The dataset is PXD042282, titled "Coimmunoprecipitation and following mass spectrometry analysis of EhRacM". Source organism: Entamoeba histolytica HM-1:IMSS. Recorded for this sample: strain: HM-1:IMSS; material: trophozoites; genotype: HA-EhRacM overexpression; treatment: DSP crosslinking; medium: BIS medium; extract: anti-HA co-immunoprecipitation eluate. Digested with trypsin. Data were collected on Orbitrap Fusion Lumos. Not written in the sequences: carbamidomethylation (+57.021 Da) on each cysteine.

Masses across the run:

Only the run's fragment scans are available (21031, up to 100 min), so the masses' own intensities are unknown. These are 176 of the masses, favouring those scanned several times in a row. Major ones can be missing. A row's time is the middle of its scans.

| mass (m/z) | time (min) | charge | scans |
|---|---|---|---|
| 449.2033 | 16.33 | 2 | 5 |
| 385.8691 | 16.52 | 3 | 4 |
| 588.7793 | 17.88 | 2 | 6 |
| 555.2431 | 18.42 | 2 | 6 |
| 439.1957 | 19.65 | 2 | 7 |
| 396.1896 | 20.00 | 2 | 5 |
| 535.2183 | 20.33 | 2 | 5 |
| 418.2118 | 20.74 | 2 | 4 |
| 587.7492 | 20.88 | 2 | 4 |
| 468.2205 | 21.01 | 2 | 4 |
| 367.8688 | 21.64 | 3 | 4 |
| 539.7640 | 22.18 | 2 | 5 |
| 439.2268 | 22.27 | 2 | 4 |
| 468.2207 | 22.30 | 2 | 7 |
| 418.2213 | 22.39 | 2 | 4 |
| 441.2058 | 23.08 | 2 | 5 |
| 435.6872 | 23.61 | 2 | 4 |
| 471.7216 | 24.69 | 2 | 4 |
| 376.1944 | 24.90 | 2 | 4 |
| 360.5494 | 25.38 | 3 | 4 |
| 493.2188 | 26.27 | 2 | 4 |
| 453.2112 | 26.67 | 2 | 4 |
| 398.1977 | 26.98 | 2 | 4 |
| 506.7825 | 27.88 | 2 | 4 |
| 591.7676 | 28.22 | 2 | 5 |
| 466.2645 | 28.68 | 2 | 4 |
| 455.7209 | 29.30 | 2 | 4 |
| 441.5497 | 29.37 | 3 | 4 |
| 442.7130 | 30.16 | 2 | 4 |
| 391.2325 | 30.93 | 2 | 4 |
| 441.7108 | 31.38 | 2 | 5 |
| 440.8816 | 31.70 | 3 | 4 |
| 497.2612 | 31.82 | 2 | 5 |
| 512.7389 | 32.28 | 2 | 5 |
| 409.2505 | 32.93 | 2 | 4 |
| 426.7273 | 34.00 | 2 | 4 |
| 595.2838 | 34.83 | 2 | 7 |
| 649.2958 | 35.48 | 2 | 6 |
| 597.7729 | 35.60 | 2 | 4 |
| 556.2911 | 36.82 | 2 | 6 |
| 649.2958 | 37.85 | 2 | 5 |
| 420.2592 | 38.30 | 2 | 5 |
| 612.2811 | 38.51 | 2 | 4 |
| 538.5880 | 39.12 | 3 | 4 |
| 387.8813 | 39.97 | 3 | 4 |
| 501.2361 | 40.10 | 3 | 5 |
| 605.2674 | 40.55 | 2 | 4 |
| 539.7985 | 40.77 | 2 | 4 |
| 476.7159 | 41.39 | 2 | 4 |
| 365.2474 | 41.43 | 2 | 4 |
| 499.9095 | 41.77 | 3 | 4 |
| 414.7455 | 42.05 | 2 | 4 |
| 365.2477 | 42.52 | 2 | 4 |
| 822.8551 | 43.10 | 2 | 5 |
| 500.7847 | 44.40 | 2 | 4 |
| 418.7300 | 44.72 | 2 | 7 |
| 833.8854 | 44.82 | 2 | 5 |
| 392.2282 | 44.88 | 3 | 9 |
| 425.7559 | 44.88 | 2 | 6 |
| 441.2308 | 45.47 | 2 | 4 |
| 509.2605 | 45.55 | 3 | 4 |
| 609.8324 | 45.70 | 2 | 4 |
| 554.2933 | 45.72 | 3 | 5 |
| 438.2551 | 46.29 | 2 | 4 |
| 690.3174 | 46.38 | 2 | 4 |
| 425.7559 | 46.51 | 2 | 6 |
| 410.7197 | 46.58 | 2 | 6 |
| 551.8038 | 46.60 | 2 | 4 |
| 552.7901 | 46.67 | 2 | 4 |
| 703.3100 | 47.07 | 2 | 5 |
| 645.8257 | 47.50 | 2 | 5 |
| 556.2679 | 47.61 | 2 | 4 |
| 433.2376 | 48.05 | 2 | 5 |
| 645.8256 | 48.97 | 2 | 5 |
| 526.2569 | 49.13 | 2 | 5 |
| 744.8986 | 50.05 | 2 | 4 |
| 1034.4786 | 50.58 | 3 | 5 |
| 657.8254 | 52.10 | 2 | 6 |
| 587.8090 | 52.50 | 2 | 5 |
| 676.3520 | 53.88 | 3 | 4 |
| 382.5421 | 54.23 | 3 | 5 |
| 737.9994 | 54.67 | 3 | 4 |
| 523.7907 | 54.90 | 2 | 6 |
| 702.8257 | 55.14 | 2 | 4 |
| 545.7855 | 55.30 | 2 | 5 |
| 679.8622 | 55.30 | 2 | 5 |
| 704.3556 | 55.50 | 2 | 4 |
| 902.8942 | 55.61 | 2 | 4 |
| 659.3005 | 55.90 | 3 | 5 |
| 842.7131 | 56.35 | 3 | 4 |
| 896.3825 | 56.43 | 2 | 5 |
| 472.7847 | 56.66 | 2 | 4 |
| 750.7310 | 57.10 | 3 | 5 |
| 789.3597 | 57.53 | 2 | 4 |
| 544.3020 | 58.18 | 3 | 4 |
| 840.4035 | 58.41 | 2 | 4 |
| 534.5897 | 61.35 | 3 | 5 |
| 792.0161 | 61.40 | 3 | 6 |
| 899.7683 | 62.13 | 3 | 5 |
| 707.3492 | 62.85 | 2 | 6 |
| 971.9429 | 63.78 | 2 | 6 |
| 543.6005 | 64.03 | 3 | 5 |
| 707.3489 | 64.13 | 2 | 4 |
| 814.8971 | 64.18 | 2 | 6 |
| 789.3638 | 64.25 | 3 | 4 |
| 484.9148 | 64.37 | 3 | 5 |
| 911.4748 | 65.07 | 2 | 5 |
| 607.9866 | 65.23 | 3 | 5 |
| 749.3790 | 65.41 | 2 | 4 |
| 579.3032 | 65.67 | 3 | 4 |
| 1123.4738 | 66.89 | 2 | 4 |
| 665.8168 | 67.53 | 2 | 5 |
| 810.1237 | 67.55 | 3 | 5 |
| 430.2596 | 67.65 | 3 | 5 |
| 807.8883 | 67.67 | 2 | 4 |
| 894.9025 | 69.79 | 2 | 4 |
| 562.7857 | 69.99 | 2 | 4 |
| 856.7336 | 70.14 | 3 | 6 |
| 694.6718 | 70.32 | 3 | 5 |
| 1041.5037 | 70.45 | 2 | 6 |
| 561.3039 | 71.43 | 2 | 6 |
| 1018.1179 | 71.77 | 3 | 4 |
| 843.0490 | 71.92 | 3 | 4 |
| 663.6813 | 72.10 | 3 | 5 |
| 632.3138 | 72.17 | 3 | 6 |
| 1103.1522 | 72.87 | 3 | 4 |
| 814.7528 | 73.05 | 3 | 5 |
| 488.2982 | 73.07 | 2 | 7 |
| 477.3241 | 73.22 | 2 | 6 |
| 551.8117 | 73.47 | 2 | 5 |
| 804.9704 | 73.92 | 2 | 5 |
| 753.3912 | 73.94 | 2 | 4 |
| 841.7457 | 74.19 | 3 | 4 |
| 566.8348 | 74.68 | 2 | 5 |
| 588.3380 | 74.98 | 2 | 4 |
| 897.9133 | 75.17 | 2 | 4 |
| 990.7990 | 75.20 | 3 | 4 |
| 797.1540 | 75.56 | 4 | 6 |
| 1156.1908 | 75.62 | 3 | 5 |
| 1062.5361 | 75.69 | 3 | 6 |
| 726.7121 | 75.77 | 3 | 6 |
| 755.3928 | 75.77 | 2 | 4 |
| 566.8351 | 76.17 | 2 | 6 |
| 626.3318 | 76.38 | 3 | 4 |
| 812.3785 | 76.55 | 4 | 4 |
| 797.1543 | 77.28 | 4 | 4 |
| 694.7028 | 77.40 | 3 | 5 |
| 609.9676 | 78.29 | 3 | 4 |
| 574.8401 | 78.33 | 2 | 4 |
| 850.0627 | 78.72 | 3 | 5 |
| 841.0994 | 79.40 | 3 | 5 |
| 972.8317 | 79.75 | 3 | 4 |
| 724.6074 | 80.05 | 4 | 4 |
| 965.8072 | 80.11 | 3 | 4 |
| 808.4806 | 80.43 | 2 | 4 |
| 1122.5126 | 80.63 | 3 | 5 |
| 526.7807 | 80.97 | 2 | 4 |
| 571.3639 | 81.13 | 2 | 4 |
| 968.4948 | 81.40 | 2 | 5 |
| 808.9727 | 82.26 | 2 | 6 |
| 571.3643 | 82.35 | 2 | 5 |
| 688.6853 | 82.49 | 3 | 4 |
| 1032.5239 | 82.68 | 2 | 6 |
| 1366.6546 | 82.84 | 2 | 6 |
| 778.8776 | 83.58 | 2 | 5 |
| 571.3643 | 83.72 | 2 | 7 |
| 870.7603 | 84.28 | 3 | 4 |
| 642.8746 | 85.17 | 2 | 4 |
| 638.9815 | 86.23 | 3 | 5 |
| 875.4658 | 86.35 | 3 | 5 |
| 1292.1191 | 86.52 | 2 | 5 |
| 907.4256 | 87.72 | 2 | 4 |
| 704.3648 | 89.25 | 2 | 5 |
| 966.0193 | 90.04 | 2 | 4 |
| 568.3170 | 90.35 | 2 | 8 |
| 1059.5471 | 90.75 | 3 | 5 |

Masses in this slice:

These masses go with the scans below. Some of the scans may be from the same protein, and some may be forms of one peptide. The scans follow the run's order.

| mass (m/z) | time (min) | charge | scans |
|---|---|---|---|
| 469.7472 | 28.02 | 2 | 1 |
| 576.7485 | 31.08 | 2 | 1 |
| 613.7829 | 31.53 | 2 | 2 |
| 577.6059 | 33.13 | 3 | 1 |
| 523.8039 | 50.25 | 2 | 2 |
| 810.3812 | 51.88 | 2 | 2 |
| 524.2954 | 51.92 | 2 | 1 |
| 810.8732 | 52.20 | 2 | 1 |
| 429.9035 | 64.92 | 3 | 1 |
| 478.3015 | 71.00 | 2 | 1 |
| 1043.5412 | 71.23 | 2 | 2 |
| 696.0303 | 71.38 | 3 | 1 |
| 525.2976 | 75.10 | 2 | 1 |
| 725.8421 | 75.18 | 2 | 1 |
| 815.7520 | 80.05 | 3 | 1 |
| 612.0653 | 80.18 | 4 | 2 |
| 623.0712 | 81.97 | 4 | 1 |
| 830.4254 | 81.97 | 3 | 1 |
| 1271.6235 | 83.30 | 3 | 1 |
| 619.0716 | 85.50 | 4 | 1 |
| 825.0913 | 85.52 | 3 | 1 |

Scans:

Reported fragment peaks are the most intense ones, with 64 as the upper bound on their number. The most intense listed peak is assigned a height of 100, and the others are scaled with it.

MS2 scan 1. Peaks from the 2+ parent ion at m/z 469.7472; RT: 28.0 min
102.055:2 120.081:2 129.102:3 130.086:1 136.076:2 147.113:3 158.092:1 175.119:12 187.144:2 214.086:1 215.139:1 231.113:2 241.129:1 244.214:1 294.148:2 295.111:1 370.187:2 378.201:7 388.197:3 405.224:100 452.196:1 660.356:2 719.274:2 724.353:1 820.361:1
Match: LTDTTIM(ox)K
Match confidence: high
From: non-specific serine/threonine protein kinase (EHI_044470, B1N2G7)
Peak identities: 129.10 y1-H2O | 147.11 y1 | 187.14 a2 | 660.36 y6-CH4SO | 294.15 y2 | 724.35 y6 | 215.14 b2 | 130.09 y1-NH3

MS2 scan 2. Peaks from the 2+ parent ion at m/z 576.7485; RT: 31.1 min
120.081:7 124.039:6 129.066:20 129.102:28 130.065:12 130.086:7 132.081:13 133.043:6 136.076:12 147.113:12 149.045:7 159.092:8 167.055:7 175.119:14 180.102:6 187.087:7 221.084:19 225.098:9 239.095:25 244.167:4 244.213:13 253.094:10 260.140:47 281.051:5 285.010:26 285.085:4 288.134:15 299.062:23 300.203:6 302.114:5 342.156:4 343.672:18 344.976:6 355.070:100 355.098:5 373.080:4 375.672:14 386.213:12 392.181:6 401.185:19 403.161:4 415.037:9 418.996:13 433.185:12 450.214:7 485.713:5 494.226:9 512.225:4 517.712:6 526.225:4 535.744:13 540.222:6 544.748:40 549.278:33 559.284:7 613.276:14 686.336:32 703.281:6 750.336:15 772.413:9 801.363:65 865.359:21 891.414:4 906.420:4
Match: TWDHYQM(ox)R
Match confidence: very high
From: Small ribosomal subunit protein uS10 (EHI_026410, C4M5V7)
Peak identities: 801.36 y6-CH4SO | 260.14 a2 | 544.75 p-CH4SO++ | 549.28 y4-CH4SO | 686.34 y5-CH4SO | 865.36 y6 | 401.19 y6-CH4SO++ | 343.67 y5-CH4SO++ | 288.13 b2 | 750.34 y5 | 375.67 y5++ | 175.12 y1 | 613.28 y4 | 433.19 y6++ | 136.08 immonium Y | 386.21 y3-CH4SO | 494.23 y7-CH4SO++ | 159.09 immonium W | 450.21 y3 | 540.22 b4 | 517.71 y7-NH3++ | 703.28 b5 | 512.23 a4 | 526.23 y7++ | 403.16 b3

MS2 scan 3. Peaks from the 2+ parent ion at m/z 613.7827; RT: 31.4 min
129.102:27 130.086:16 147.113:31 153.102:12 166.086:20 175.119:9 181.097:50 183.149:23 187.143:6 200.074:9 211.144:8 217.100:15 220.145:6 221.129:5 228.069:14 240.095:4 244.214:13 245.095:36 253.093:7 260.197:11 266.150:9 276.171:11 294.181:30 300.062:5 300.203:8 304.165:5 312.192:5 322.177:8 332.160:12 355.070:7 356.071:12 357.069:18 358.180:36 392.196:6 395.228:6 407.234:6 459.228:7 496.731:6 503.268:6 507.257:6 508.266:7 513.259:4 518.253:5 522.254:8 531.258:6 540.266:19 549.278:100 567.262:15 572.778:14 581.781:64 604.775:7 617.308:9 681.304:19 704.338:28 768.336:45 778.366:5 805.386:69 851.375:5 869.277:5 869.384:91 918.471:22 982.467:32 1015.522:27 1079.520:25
Match: M(ox)PITSNCM(ox)IK
Match confidence: very high
From: 60S ribosomal protein L7, putative (EHI_025830, C4M938)
Peak identities: 869.38 y7 | 805.39 y7-CH4SO | 581.78 p-CH4SO++ | 181.10 b2-CH4SO | 768.34 y6 | 245.10 b2 | 358.18 b3 | 982.47 y8 | 147.11 y1 | 294.18 b3-CH4SO | 704.34 y6-CH4SO | 129.10 y1-H2O | 1015.52 y9-CH4SO | 1079.52 y9 | 918.47 y8-CH4SO | 681.30 y5 | 540.27 y9++ | 130.09 y1-NH3 | 217.10 a2 | 567.26 y4 | 260.20 y2 | 617.31 y5-CH4SO | 508.27 y9-CH4SO++ | 459.23 b4 | 604.78 p-H2O++ | 531.26 y9-H2O++ | 503.27 y4-CH4SO | 395.23 b4-CH4SO | 407.23 y3 | 851.38 y7-H2O | 312.19 PIT internal

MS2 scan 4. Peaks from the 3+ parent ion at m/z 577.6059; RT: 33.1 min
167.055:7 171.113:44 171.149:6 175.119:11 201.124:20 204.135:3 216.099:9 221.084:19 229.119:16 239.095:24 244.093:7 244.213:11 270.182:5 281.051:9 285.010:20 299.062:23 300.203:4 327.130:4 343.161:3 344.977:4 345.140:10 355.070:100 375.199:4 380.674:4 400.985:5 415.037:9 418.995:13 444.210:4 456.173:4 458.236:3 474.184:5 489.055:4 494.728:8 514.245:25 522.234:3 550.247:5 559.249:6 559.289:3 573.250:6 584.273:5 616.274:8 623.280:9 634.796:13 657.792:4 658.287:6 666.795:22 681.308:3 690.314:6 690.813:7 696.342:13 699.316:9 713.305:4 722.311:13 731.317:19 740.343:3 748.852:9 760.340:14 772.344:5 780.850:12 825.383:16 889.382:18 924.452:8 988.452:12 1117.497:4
Match: AVVETNEVEHTM(ox)AER
Match confidence: very high
From: non-specific serine/threonine protein kinase (EHI_044470, B1N2G7)
Peak identities: 171.11 b2 | 666.80 y11++ | 731.32 y12++ | 889.38 y7 | 825.38 y7-CH4SO | 760.34 y6 | 722.31 y12-H2O++ | 634.80 y11-CH4SO++ | 696.34 y6-CH4SO | 780.85 y13++ | 988.45 y8 | 175.12 y1 | 345.14 ETN internal | 748.85 y13-CH4SO++ | 699.32 y12-CH4SO++ | 623.28 y5 | 616.27 y10++ | 494.73 y8++ | 924.45 y8-CH4SO | 559.25 y9++ | 658.29 y11-NH3++ | 772.34 y13-NH3++ | 584.27 y10-CH4SO++ | 550.25 y9-H2O++ | 474.18 ETNE internal | 270.18 b3 | 327.13 ETN-H2O internal | 1117.50 y9 | 657.79 y11-H2O++ | 375.20 y3 | 444.21 VETN internal | 380.67 y6++ | 458.24 y4-CH4SO | 343.16 NEV internal | 522.23 y4

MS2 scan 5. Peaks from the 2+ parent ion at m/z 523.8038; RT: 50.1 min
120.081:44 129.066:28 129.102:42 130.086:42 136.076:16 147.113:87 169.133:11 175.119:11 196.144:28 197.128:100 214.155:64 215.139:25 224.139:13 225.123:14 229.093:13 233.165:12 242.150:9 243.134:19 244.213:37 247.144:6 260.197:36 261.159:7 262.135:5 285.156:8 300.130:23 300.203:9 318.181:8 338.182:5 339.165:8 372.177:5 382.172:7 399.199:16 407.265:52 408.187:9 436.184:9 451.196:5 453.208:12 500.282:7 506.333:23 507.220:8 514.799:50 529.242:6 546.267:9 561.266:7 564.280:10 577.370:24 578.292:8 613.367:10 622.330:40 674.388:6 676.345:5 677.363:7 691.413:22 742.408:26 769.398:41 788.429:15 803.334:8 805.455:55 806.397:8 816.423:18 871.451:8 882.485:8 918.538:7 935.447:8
Match: QINNAVFIK
Match confidence: very high
From: 60S ribosomal protein L7, putative (EHI_025830, C4M938)
Peak identities: 147.11 y1 | 214.16 a2 | 805.46 y7 | 407.27 y3 | 514.80 p-H2O++ | 120.08 immonium F | 130.09 y1-NH3 | 129.10 y1-H2O | 769.40 b7-H2O | 622.33 b6-H2O | 260.20 y2 | 577.37 y5 | 506.33 y4 | 300.13 NNA internal | 691.41 y6 | 399.20 NNAV internal | 788.43 y7-NH3 | 225.12 b2-NH3 | 229.09 NN internal | 224.14 b2-H2O | 233.17 FI-CO internal | 453.21 b4-NH3 | 242.15 b2 | 339.17 b3-NH3 | 882.49 b8-H2O | 318.18 AVF internal | 285.16 NAV internal | 918.54 y8 | 261.16 FI internal | 247.14 VF internal | 674.39 y6-NH3 | 338.18 b3-H2O
Looks chimeric with: LEELLEM(ox)R/2 at m/z 524.77, with 175.12 y1 | 243.13 b2 | 372.18 b3 | 451.20 y3 | 564.28 y4 | 677.36 y5 | 935.45 y7

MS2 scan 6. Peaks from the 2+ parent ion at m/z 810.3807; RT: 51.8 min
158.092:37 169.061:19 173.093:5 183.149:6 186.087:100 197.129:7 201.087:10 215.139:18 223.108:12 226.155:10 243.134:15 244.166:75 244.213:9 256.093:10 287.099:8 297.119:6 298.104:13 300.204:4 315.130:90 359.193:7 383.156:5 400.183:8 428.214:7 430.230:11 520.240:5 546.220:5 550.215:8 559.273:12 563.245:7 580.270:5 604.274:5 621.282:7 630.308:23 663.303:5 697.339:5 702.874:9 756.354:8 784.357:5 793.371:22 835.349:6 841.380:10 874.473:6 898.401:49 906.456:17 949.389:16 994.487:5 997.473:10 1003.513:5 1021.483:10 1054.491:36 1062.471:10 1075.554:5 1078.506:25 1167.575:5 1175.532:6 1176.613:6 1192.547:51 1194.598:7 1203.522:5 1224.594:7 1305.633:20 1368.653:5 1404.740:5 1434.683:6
Match: NAEINGDLYAEADPK
Match confidence: very high
From: 60S ribosomal protein L7, putative (EHI_025830, C4M938)
Peak identities: 186.09 b2 | 315.13 b3 | 244.17 y2 | 1192.55 y11 | 158.09 a2 | 1078.51 y10 | 630.31 y6 | 793.37 y7 | 1305.63 y12 | 169.06 b2-NH3 | 215.14 EI-CO internal | 906.46 y8 | 243.13 EI internal | 298.10 b3-NH3 | 559.27 y5 | 430.23 y4 | 226.16 y2-H2O | 201.09 AE internal | 1021.48 y9 | 400.18 INGD internal | 287.10 NGD internal | 428.21 b4 | 359.19 y3 | 297.12 b3-H2O | 1175.53 y11-NH3 | 1434.68 y13 | 173.09 AE-CO internal

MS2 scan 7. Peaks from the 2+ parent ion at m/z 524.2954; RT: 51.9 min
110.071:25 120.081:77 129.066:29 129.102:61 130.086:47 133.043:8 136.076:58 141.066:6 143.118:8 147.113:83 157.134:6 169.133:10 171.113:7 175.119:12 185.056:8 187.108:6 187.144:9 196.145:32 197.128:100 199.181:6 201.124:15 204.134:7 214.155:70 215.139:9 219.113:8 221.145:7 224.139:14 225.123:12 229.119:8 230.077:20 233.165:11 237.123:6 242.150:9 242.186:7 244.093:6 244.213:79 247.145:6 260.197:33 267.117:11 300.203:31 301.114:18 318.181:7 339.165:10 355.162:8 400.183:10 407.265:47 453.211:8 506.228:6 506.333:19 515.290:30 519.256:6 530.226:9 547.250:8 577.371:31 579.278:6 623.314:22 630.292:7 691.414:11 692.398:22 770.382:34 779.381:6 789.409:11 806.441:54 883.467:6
Against scan 5, the neutral mass is about 0.98 Da heavier. The peaks in common include scan 5's b2, y1, y2, y3, y4 and y5. Shifted by that mass: scan 5's y6 to 692.40, y7 to 806.44.
Match: QINN(deam)AVFIK
Match confidence: high
Next best: QIN(deam)NAVFIK (very low)
From: 60S ribosomal protein L7, putative (EHI_025830, C4M938)
Peak identities (best match): 147.11 y1 | 120.08 immonium F | 214.16 a2 | 129.10 y1-H2O | 806.44 y7 | 407.27 y3 | 130.09 y1-NH3 | 770.38 b7-H2O | 260.20 y2 | 577.37 y5 | 515.29 p-H2O++ | 623.31 b6-H2O | 692.40 y6 | 230.08 NN(deam) internal | 506.33 y4 | 301.11 NN(deam)A internal | 224.14 b2-H2O | 225.12 b2-NH3 | 789.41 y7-NH3 | 339.17 b3-NH3 | 400.18 NN(deam)AV internal | 242.15 b2 | 143.12 AV-CO internal | 453.21 b4-H2O | 171.11 AV internal | 242.19 y2-H2O | 318.18 AVF internal | 883.47 b8-H2O | 247.15 VF internal

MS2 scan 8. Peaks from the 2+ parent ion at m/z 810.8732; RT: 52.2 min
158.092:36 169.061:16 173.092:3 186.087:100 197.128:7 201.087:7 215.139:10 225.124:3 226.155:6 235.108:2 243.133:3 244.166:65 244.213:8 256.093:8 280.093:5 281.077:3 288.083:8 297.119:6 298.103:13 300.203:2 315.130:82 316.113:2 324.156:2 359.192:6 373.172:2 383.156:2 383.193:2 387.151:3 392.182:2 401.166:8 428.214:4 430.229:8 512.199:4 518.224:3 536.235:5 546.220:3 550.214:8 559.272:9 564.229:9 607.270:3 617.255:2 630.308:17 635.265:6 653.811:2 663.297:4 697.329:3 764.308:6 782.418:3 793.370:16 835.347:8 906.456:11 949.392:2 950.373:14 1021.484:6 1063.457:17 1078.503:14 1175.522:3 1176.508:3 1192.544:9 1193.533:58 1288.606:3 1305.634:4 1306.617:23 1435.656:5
Relative to scan 6, the neutral mass is about 0.98 Da heavier. Recurring here: scan 6's y3, y4, y5, y6, y7, y8, y9 and y10. Moved by the same mass: that scan's y11 to 1193.53, y12 to 1306.62, y13 to 1435.66.
Match: NAEIN(deam)GDLYAEADPK
Match confidence: very high
From: 60S ribosomal protein L7, putative (EHI_025830, C4M938)
Peak identities: 186.09 b2 | 315.13 b3 | 244.17 y2 | 1193.53 y11 | 158.09 a2 | 1306.62 y12 | 630.31 y6 | 169.06 b2-NH3 | 793.37 y7 | 1078.50 y10 | 298.10 b3-NH3 | 906.46 y8 | 215.14 EI-CO internal | 559.27 y5 | 288.08 N(deam)GD internal | 430.23 y4 | 401.17 IN(deam)GD internal | 201.09 AE internal | 1021.48 y9 | 226.16 y2-H2O | 297.12 b3-H2O | 359.19 y3 | 1435.66 y13 | 428.21 b4 | 1175.52 y11-H2O | 1176.51 y11-NH3 | 387.15 AEAD internal | 243.13 EI internal | 225.12 EI-H2O internal | 1288.61 y12-H2O | 173.09 AE-CO internal | 316.11 EAD internal | 392.18 DLY internal | 235.11 YA internal | 653.81 y12++

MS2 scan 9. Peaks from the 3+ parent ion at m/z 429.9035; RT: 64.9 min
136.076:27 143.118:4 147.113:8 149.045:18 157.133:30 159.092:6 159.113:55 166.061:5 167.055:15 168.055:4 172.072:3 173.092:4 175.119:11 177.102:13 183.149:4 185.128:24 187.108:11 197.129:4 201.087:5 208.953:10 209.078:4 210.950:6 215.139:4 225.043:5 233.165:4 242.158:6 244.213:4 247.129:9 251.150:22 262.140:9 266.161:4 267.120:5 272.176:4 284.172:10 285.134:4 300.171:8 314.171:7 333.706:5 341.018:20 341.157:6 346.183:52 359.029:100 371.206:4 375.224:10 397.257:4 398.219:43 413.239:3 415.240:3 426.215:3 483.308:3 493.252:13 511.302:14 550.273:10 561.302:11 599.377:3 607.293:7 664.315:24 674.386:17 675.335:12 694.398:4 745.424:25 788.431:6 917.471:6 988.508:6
Match: IHFILGGGFGNR
Match confidence: very high
From: 60S ribosomal protein L7, putative (EHI_025830, C4M938)
Peak identities: 346.18 y3 | 398.22 b3 | 664.32 y7 | 251.15 b2 | 511.30 b4 | 493.25 y4 | 175.12 y1 | 550.27 y5 | 247.13 y4++ | 607.29 y6 | 172.07 GGG internal | 483.31 a4

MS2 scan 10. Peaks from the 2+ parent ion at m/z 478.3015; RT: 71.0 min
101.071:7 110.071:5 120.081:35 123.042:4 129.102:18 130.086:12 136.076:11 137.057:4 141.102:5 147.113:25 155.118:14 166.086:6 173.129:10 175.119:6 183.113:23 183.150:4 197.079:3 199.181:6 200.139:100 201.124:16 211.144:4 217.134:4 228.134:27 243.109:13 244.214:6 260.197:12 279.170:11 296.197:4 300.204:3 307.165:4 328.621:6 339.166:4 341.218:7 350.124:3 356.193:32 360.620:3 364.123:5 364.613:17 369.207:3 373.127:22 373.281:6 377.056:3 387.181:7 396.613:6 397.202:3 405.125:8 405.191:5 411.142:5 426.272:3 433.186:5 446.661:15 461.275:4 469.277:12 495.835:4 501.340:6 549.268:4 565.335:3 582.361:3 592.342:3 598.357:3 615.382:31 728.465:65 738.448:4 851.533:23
Match: NLLNQILK
Match confidence: very high
From: ADP-ribosylation factor, putative (EHI_073480, A0A8U0WNX8)
Peak identities: 200.14 a2 | 728.47 y6 | 356.19 LNQ internal | 615.38 y5 | 228.13 b2 | 147.11 y1 | 129.10 y1-H2O | 243.11 NQ internal | 469.28 LLNQ internal | 130.09 y1-NH3 | 260.20 y2 | 101.07 immonium Q | 341.22 b3 | 501.34 y4 | 373.28 y3 | 598.36 y5-NH3

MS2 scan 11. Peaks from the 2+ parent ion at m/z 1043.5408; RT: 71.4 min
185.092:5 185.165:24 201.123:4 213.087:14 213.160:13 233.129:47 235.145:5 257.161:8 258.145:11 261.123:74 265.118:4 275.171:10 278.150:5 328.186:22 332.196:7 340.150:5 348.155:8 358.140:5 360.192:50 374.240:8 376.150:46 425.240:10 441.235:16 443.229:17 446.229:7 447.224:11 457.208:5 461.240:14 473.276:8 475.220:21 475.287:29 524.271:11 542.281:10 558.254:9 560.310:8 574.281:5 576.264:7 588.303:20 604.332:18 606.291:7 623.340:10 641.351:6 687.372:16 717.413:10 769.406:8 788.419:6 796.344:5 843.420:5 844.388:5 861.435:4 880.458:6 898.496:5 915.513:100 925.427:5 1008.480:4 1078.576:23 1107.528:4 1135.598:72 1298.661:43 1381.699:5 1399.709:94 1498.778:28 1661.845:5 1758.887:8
Match: LVDPYVTYGYPTLETVQK
Match confidence: very high
From: 60S ribosomal protein L7, putative (EHI_025830, C4M938)
Peak identities: 915.51 y8 | 1399.71 y12 | 261.12 PY internal | 1135.60 y10 | 360.19 PYV internal | 233.13 PY-CO internal | 376.15 DPY internal | 1298.66 y11 | 475.29 y4 | 1498.78 y13 | 185.17 a2 | 1078.58 y9 | 328.19 b3 | 475.22 VDPY internal | 588.30 b5 | 604.33 y5 | 441.24 PTLE internal | 687.37 b6 | 213.09 DP internal | 461.24 PYVT internal | 213.16 b2 | 258.15 y2-NH3 | 717.41 y6 | 425.24 b4 | 275.17 y2 | 542.28 PTLET internal | 257.16 y2-H2O | 560.31 a5 | 374.24 y3 | 1758.89 y15 | 641.35 PTLETV internal | 788.42 b7 | 1381.70 y12-H2O | 898.50 y8-NH3 | 185.09 DP-CO internal | 1661.85 y14 | 201.12 VT internal | 265.12 TY internal

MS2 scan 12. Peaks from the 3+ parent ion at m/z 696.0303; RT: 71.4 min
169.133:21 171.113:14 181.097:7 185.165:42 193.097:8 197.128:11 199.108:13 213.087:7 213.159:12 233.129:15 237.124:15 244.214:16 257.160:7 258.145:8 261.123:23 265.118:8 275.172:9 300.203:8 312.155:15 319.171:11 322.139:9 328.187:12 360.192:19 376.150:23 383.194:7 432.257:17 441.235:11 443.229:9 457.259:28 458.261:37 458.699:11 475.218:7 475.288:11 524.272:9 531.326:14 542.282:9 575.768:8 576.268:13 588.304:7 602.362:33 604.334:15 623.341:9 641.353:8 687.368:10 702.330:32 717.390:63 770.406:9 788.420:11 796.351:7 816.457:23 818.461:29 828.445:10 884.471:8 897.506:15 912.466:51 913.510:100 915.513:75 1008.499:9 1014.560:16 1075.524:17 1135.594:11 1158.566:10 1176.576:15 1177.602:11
The same neutral mass as scan 11, at another charge and at about the same time. The peaks in common include that scan's b5, b6, b7, y2, y4, y5, y8 and y10.
Match: LVDPYVTYGYPTLETVQK
Match confidence: very high
From: 60S ribosomal protein L7, putative (EHI_025830, C4M938)
Peak identities: 915.51 y8 | 185.17 a2 | 458.26 y8++ | 818.46 y7 | 376.15 DPY internal | 360.19 PYV internal | 312.16 VDP internal | 604.33 y5 | 897.51 y8-H2O | 328.19 b3 | 213.16 b2 | 1135.59 y10 | 788.42 b7 | 475.29 y4 | 441.24 PTLE internal | 687.37 b6 | 542.28 PTLET internal | 1008.50 b9 | 770.41 b7-H2O | 322.14 TYG internal | 275.17 y2 | 641.35 PTLETV internal | 258.15 y2-NH3 | 257.16 y2-H2O | 475.22 VDPY internal | 588.30 b5

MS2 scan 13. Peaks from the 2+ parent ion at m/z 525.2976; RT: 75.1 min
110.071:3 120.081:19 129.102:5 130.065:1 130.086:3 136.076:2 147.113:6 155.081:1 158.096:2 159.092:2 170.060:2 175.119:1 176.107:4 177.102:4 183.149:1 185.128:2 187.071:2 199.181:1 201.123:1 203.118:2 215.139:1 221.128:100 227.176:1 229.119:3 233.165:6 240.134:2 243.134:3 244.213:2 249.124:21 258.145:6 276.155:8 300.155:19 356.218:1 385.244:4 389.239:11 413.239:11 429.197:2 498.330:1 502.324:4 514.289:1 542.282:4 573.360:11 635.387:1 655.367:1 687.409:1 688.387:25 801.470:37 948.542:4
Match: TFIDALLEK
Match confidence: very high
From: non-specific serine/threonine protein kinase (EHI_044470, B1N2G7)
Peak identities: 221.13 a2 | 801.47 y7 | 688.39 y6 | 249.12 b2 | 300.16 IDA internal | 120.08 immonium F | 413.24 IDAL internal | 573.36 y5 | 389.24 y3 | 276.16 y2 | 147.11 y1 | 258.15 y2-H2O | 129.10 y1-H2O | 502.32 y4 | 948.54 y8 | 243.13 LE internal | 229.12 ID internal | 130.09 y1-NH3 | 185.13 AL internal | 187.07 DA internal | 215.14 LE-CO internal | 201.12 ID-CO internal | 227.18 LL internal | 199.18 LL-CO internal | 356.22 LLE internal

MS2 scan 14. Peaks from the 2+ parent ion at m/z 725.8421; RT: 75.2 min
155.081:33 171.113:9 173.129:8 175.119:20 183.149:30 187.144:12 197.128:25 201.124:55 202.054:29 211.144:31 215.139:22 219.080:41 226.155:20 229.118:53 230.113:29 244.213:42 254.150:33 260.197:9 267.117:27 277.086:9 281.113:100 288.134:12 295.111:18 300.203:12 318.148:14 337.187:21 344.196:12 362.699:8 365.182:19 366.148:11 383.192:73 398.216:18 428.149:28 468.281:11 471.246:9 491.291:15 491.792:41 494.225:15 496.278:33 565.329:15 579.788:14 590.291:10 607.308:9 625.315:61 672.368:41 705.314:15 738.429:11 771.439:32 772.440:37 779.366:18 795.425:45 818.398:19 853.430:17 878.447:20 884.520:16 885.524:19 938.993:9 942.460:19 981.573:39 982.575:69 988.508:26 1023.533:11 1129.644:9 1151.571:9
Match: VEPGVELEVAM(ox)FD
Match confidence: high
From: Small ribosomal subunit protein uS10 (EHI_026410, C4M5V7)
Peak identities: 281.11 y2 | 383.19 b4 | 625.32 PGVELE internal | 201.12 a2 | 229.12 b2 | 254.15 PGV internal | 496.28 PGVEL internal | 428.15 y3 | 365.18 b4-H2O | 853.43 b8 | 318.15 VAM(ox) internal | 1023.53 b10 | 366.15 AM(ox)F internal | 471.25 VELE internal
Looks chimeric with: HFGALVLTTSYGILDNTEAR/3 at m/z 726.71, with 175.12 y1 | 590.29 y5 | 705.31 y6 | 738.43 b7 | 818.40 y7 | 988.51 y9 | 1151.57 y10

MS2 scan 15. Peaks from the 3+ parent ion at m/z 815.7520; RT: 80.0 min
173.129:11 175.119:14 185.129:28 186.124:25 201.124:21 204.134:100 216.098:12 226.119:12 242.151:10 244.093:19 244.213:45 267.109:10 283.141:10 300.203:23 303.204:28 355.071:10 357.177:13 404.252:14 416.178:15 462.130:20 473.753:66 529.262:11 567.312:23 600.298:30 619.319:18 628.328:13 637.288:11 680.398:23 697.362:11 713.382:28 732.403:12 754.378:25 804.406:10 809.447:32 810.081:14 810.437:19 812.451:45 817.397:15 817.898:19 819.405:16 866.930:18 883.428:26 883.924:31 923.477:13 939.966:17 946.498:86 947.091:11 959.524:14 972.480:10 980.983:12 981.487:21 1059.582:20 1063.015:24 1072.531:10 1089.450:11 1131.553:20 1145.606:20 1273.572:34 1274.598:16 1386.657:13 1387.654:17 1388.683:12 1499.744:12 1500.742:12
Match: ALGDKDIVCADDLIHEIYTVGK
Match confidence: very high
From: 60S ribosomal protein L7, putative (EHI_025830, C4M938)
Peak identities: 204.13 y2 | 946.50 y8 | 473.75 y8++ | 812.45 b8 | 1273.57 b12 | 809.45 y7 | 883.92 b16++ 13C | 600.30 b6 | 185.13 b2 | 713.38 b7 | 303.20 y3 | 883.43 b16++ | 186.12 y2-H2O | 754.38 y20+++ | 1063.02 b19-H2O++ | 567.31 y5 | 680.40 y6 | 981.49 y17++ 13C | 201.12 TV internal | 462.13 CADD internal | 1059.58 y9 | 817.90 y14++ 13C | 866.93 y15++ | 1387.65 b13 13C | 939.97 b17++ | 817.40 y14++ | 416.18 GDKD internal | 810.08 p-NH3+++ | 404.25 y4 | 923.48 y16++ | 1386.66 b13 | 357.18 b4 | 1500.74 b14 13C | 1499.74 b14 | 980.98 y17++ | 637.29 b12++ | 173.13 TV-CO internal | 972.48 b9 | 267.11 HE internal | 242.15 b3
Looks chimeric with: NENEWNLLSQWAK/2 at m/z 816.40, with 244.09 b2 | 619.32 y5 | 732.40 y6 | 959.52 y8 | 1145.61 y9

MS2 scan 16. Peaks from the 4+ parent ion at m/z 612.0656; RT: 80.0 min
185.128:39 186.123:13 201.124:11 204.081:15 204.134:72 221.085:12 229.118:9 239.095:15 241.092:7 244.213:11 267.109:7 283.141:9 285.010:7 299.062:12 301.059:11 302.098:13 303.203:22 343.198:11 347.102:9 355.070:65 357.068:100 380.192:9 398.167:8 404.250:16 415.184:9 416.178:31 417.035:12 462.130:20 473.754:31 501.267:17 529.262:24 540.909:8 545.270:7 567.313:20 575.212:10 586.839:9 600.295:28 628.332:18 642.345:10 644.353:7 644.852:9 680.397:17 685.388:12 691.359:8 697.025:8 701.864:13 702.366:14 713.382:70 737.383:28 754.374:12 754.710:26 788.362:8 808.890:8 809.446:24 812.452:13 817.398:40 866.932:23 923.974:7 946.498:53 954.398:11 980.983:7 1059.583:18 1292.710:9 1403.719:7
Same neutral mass as scan 15, at another charge and at about the same time. Recurring here: that scan's y7, y8, y8++, y9, y14++, y15++, y17++ and y20+++.
Match: ALGDKDIVCADDLIHEIYTVGK
Match confidence: very high
From: 60S ribosomal protein L7, putative (EHI_025830, C4M938)
Peak identities: 204.13 y2 | 713.38 b7 | 946.50 y8 | 817.40 y14++ | 185.13 b2 | 416.18 GDKD internal | 473.75 y8++ | 737.38 y13++ | 600.30 b6 | 754.71 y20+++ 13C | 809.45 y7 | 866.93 y15++ | 303.20 y3 | 462.13 CADD internal | 567.31 y5 | 1059.58 y9 | 680.40 y6 | 404.25 y4 | 702.37 y12++ 13C | 302.10 ADD internal | 812.45 b8 | 701.86 y12++ | 186.12 y2-H2O | 754.37 y20+++ | 685.39 a7 | 201.12 TV internal | 415.18 ADDL internal | 229.12 DI internal | 644.85 y11++ 13C | 347.10 CAD internal | 586.84 y10++ | 380.19 IHE internal | 808.89 y14-NH3++ | 697.03 y18+++ | 545.27 y14+++ | 644.35 y11++ | 980.98 y17++ | 267.11 HE internal

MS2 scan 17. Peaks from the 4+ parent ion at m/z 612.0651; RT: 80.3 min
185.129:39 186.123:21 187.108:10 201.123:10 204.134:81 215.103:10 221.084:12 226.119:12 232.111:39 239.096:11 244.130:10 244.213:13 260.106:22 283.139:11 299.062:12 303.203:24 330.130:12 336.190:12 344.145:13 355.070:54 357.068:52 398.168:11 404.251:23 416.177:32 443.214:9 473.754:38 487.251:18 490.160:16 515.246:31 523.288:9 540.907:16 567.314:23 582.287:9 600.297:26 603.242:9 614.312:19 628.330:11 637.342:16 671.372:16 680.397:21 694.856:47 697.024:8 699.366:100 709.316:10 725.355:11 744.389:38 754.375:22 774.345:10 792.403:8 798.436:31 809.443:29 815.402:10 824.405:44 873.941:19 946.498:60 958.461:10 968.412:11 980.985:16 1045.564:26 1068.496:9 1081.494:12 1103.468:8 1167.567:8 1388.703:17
Match: ALGDKDVVCVDDLVHEIYTVGK
Match confidence: very high
From: a variant or close relative of 60S ribosomal protein L7, putative (EHI_025830, C4M938)
Peak identities: 699.37 b7 | 204.13 y2 | 946.50 y8 | 694.86 y12++ | 824.41 y14++ | 185.13 b2 | 232.11 VC-CO internal | 473.75 y8++ | 744.39 y13++ | 416.18 GDKD internal | 798.44 b8 | 809.44 y7 | 600.30 b6 | 1045.56 y9 | 303.20 y3 | 567.31 y5 | 404.25 y4 | 754.38 y20+++ | 260.11 VC internal | 680.40 y6 | 186.12 y2-H2O | 873.94 y15++ | 1388.70 y12 | 490.16 CVDD internal | 980.99 y17++ | 637.34 y11++ | 671.37 a7 | 344.15 DDL internal | 330.13 VDD internal | 628.33 y11-H2O++ | 187.11 y2-NH3 | 215.10 DV internal | 815.40 y14-H2O++ | 201.12 TV internal | 244.13 DK internal | 958.46 b9 | 523.29 y9++ | 582.29 b6-H2O | 443.21 VDDL internal | 697.02 y18+++

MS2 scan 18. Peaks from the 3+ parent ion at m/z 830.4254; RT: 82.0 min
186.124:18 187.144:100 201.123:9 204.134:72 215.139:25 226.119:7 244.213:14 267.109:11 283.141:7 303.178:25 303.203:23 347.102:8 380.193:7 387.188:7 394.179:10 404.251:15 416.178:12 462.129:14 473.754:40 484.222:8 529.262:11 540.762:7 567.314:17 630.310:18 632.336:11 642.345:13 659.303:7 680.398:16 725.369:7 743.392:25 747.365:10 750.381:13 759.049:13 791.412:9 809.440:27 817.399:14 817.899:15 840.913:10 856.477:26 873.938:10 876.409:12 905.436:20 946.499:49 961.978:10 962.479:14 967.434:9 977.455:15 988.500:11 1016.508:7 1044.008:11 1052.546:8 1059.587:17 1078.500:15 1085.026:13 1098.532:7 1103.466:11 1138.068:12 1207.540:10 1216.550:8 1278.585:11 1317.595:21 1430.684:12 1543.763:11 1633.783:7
Match: TLGDKDIICADDLIHEIYTVGK
Match confidence: very high
From: a variant or close relative of 60S ribosomal protein L7, putative (EHI_025830, C4M938)
Peak identities: 187.14 a2 | 204.13 y2 | 946.50 y8 | 473.75 y8++ | 809.44 y7 | 856.48 b8 | 743.39 b7 | 215.14 b2 | 303.20 y3 | 1317.60 b12 | 905.44 b16++ | 630.31 b6 | 186.12 y2-H2O | 567.31 y5 | 1059.59 y9 | 680.40 y6 | 404.25 y4 | 817.90 y14++ 13C | 462.13 CADD internal | 962.48 b17++ 13C | 817.40 y14++ | 1085.03 b19-H2O++ | 759.05 y20+++ | 1430.68 b13 | 1138.07 y20++ | 416.18 GDKD internal | 1543.76 b14 | 267.11 HE internal | 873.94 y15++ | 840.91 b15++ | 961.98 b17++ | 201.12 TV internal | 347.10 CAD internal | 659.30 b12++ | 387.19 b4 | 380.19 IHE internal | 1016.51 b9 | 1633.78 y14

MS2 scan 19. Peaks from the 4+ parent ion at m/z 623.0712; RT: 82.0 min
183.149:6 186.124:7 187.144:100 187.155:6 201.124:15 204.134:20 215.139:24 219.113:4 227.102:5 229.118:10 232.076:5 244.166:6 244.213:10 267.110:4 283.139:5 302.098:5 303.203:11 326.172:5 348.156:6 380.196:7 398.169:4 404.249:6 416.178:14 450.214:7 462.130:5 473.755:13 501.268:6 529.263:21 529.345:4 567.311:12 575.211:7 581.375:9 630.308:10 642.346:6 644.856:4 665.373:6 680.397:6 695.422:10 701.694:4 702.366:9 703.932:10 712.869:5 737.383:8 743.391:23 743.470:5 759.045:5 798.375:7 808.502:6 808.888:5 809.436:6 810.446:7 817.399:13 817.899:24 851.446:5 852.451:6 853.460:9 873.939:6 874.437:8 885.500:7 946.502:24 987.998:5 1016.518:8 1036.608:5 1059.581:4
Same neutral mass as scan 18, in a different charge state and at about the same time. Recurring here: that scan's y6, y7, y8, y8++, y9, y14++, y15++ and y20+++.
Match: TLGDKDIICADDLIHEIYTVGK
Match confidence: very high
From: a variant or close relative of 60S ribosomal protein L7, putative (EHI_025830, C4M938)
Peak identities: 187.14 a2 | 946.50 y8 | 215.14 b2 | 817.90 y14++ 13C | 743.39 b7 | 204.13 y2 | 201.12 TV internal | 416.18 GDKD internal | 817.40 y14++ | 473.76 y8++ | 567.31 y5 | 303.20 y3 | 229.12 DI internal | 630.31 b6 | 737.38 y13++ | 1016.52 b9 | 874.44 y15++ 13C | 186.12 y2-H2O | 244.17 a3 | 404.25 y4 | 680.40 y6 | 873.94 y15++ | 809.44 y7 | 759.05 y20+++ | 462.13 CADD internal | 808.89 y14-NH3++ | 302.10 ADD internal | 988.00 y17++ | 232.08 CA internal | 701.69 y18+++ | 1059.58 y9 | 267.11 HE internal

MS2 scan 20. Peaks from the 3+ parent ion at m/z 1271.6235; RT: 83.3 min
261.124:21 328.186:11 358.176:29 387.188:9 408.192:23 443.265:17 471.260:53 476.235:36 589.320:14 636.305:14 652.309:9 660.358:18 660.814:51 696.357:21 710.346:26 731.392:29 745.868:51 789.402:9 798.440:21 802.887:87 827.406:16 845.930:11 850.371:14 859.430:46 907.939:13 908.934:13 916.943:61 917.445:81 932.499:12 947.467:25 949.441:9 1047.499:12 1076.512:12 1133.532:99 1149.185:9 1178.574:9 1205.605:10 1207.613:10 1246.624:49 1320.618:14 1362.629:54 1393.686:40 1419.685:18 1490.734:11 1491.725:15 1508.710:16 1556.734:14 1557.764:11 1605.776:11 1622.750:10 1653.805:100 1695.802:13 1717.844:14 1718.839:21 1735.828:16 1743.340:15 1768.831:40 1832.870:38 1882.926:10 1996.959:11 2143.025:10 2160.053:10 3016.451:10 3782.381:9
Match: EVVPPYIPQVHSADDVANIDPYFLGETDAAIAEEK
Match confidence: high
From: non-specific serine/threonine protein kinase (EHI_044470, B1N2G7)
Peak identities: 1653.81 y15 | 1133.53 y11 | 471.26 PPYI internal | 1246.62 y12 | 1393.69 y13 | 1768.83 y16 | 476.24 y4 | 358.18 PPY internal | 731.39 y7 | 947.47 y9 | 408.19 PYF internal | 798.44 b7 | 660.36 y6 | 827.41 y15++ | 1743.34 y32++ | 589.32 y5 | 1076.51 y10 | 328.19 b3 | 2160.05 b20 | 2143.03 b20-NH3 | 387.19 y3-H2O

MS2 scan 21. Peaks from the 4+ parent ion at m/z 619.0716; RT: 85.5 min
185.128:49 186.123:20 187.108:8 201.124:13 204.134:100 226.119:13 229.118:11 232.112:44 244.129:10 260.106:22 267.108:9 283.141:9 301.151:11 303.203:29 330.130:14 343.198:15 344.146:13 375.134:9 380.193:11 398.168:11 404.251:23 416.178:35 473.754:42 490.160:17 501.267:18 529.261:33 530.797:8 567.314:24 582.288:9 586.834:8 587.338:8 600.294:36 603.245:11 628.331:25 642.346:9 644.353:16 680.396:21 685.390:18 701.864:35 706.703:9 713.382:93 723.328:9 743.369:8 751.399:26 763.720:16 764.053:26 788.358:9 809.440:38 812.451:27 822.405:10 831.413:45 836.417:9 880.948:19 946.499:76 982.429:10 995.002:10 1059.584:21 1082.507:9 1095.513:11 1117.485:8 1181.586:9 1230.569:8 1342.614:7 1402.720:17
Match: ALGDKDIVCVDDLIHEIYTVGK
Match confidence: very high
From: a variant or close relative of 60S ribosomal protein L7, putative (EHI_025830, C4M938)
Peak identities: 204.13 y2 | 713.38 b7 | 946.50 y8 | 185.13 b2 | 831.41 y14++ | 232.11 VC-CO internal | 473.75 y8++ | 809.44 y7 | 600.29 b6 | 416.18 GDKD internal | 701.86 y12++ | 303.20 y3 | 812.45 b8 | 751.40 y13++ | 764.05 y20+++ 13C | 567.31 y5 | 404.25 y4 | 260.11 VC internal | 1059.58 y9 | 680.40 y6 | 186.12 y2-H2O | 880.95 y15++ | 501.27 y13+++ | 685.39 a7 | 490.16 CVDD internal | 1402.72 y12 | 763.72 y20+++ | 644.35 y11++ | 330.13 VDD internal | 201.12 TV internal | 344.15 DDL internal | 380.19 IHE internal | 229.12 DI internal | 301.15 GDK internal | 822.41 y14-H2O++ | 995.00 y17++ | 244.13 DK internal | 582.29 b6-H2O | 375.13 CVD internal | 267.11 HE internal | 587.34 y10++ 13C | 187.11 y2-NH3 | 586.83 y10++

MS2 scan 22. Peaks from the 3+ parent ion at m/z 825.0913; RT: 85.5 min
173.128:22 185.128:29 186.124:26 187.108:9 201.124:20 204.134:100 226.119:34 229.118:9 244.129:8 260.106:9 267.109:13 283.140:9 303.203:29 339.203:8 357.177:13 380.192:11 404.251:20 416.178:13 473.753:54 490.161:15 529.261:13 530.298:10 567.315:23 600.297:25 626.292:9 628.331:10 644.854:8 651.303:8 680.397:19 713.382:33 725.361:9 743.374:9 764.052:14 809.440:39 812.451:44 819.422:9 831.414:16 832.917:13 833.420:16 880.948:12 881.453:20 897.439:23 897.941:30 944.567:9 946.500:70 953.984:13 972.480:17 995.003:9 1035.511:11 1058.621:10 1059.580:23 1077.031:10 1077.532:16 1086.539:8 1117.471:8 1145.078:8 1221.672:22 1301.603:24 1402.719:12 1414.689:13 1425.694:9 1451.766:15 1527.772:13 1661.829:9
The same neutral mass as scan 21, in a different charge state and at about the same time. The peaks in common include scan 21's y7, y8, y8++, y9, y12, y14++, y15++ and y17++.
Match: ALGDKDIVCVDDLIHEIYTVGK
Match confidence: very high
From: a variant or close relative of 60S ribosomal protein L7, putative (EHI_025830, C4M938)
Peak identities: 204.13 y2 | 946.50 y8 | 473.75 y8++ | 812.45 b8 | 809.44 y7 | 713.38 b7 | 897.94 b16++ 13C | 185.13 b2 | 303.20 y3 | 186.12 y2-H2O | 600.30 b6 | 1301.60 b12 | 1059.58 y9 | 567.32 y5 | 897.44 b16++ | 173.13 TV-CO internal | 404.25 y4 | 201.12 TV internal | 881.45 y15++ 13C | 680.40 y6 | 972.48 b9 | 831.41 y14++ | 833.42 b15++ 13C | 1077.53 b19-NH3++ | 490.16 CVDD internal | 1414.69 b13 | 267.11 HE internal | 832.92 b15++ | 416.18 GDKD internal | 1527.77 b14 | 953.98 b17++ | 357.18 b4 | 1402.72 y12 | 880.95 y15++ | 380.19 IHE internal | 1035.51 b18++ | 530.30 y9++ | 1077.03 b19-H2O++ | 260.11 VC internal | 995.00 y17++ | 229.12 DI internal | 819.42 p-NH3+++ | 1661.83 y14 | 187.11 y2-NH3 | 651.30 b12++ | 1145.08 y20++ | 244.13 DK internal

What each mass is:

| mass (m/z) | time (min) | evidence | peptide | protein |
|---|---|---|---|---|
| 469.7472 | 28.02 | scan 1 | LTDTTIM(ox)K | non-specific serine/threonine protein kinase (B1N2G7) |
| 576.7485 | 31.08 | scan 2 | TWDHYQM(ox)R | Small ribosomal subunit protein uS10 (C4M5V7) |
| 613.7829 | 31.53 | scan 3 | M(ox)PITSNCM(ox)IK | 60S ribosomal protein L7, putative (C4M938) |
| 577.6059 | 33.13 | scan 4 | AVVETNEVEHTM(ox)AER | non-specific serine/threonine protein kinase (B1N2G7) |
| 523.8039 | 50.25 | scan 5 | QINNAVFIK | 60S ribosomal protein L7, putative (C4M938) |
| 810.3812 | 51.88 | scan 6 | NAEINGDLYAEADPK | 60S ribosomal protein L7, putative (C4M938) |
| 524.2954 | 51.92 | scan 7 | QINN(deam)AVFIK (site uncertain) | 60S ribosomal protein L7, putative (C4M938) |
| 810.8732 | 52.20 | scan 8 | NAEIN(deam)GDLYAEADPK | 60S ribosomal protein L7, putative (C4M938) |
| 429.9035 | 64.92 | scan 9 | IHFILGGGFGNR | 60S ribosomal protein L7, putative (C4M938) |
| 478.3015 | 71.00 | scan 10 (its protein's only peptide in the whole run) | NLLNQILK | ADP-ribosylation factor, putative (A0A8U0WNX8) (rests on one peptide) |
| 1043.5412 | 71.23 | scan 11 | LVDPYVTYGYPTLETVQK | 60S ribosomal protein L7, putative (C4M938) |
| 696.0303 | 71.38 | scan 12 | LVDPYVTYGYPTLETVQK | 60S ribosomal protein L7, putative (C4M938) |
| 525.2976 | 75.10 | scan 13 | TFIDALLEK | non-specific serine/threonine protein kinase (B1N2G7) |
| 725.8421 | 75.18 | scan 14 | VEPGVELEVAM(ox)FD | Small ribosomal subunit protein uS10 (C4M5V7) |
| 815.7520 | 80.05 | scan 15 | ALGDKDIVCADDLIHEIYTVGK | 60S ribosomal protein L7, putative (C4M938) |
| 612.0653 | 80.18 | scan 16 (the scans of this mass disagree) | ALGDKDIVCADDLIHEIYTVGK | 60S ribosomal protein L7, putative (C4M938) |
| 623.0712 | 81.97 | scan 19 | TLGDKDIICADDLIHEIYTVGK | a variant or close relative of 60S ribosomal protein L7, putative (C4M938) |
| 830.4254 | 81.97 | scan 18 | TLGDKDIICADDLIHEIYTVGK | a variant or close relative of 60S ribosomal protein L7, putative (C4M938) |
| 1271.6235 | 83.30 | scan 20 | EVVPPYIPQVHSADDVANIDPYFLGETDAAIAEEK | non-specific serine/threonine protein kinase (B1N2G7) |
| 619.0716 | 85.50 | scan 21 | ALGDKDIVCVDDLIHEIYTVGK | a variant or close relative of 60S ribosomal protein L7, putative (C4M938) |
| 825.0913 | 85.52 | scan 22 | ALGDKDIVCVDDLIHEIYTVGK | a variant or close relative of 60S ribosomal protein L7, putative (C4M938) |

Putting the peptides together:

- Scans 1, 4, 13 and 20: 4 peptides of non-specific serine/threonine protein kinase (EHI_044470, B1N2G7). These scans cover residues 153-167, 346-354, 360-367 and 384-418 of its 440 residues.
- Scans 2 and 14: 2 peptides of Small ribosomal subunit protein uS10 (EHI_026410, C4M5V7). These scans cover residues 76-83 and 106-118 of its 118 residues.
- Scans 3, 5, 6, 7, 8, 9, 11, 12, 15, 16, 17, 18, 19, 21 and 22: 9 peptides of 60S ribosomal protein L7, putative (EHI_025830, C4M938) or of its close relatives.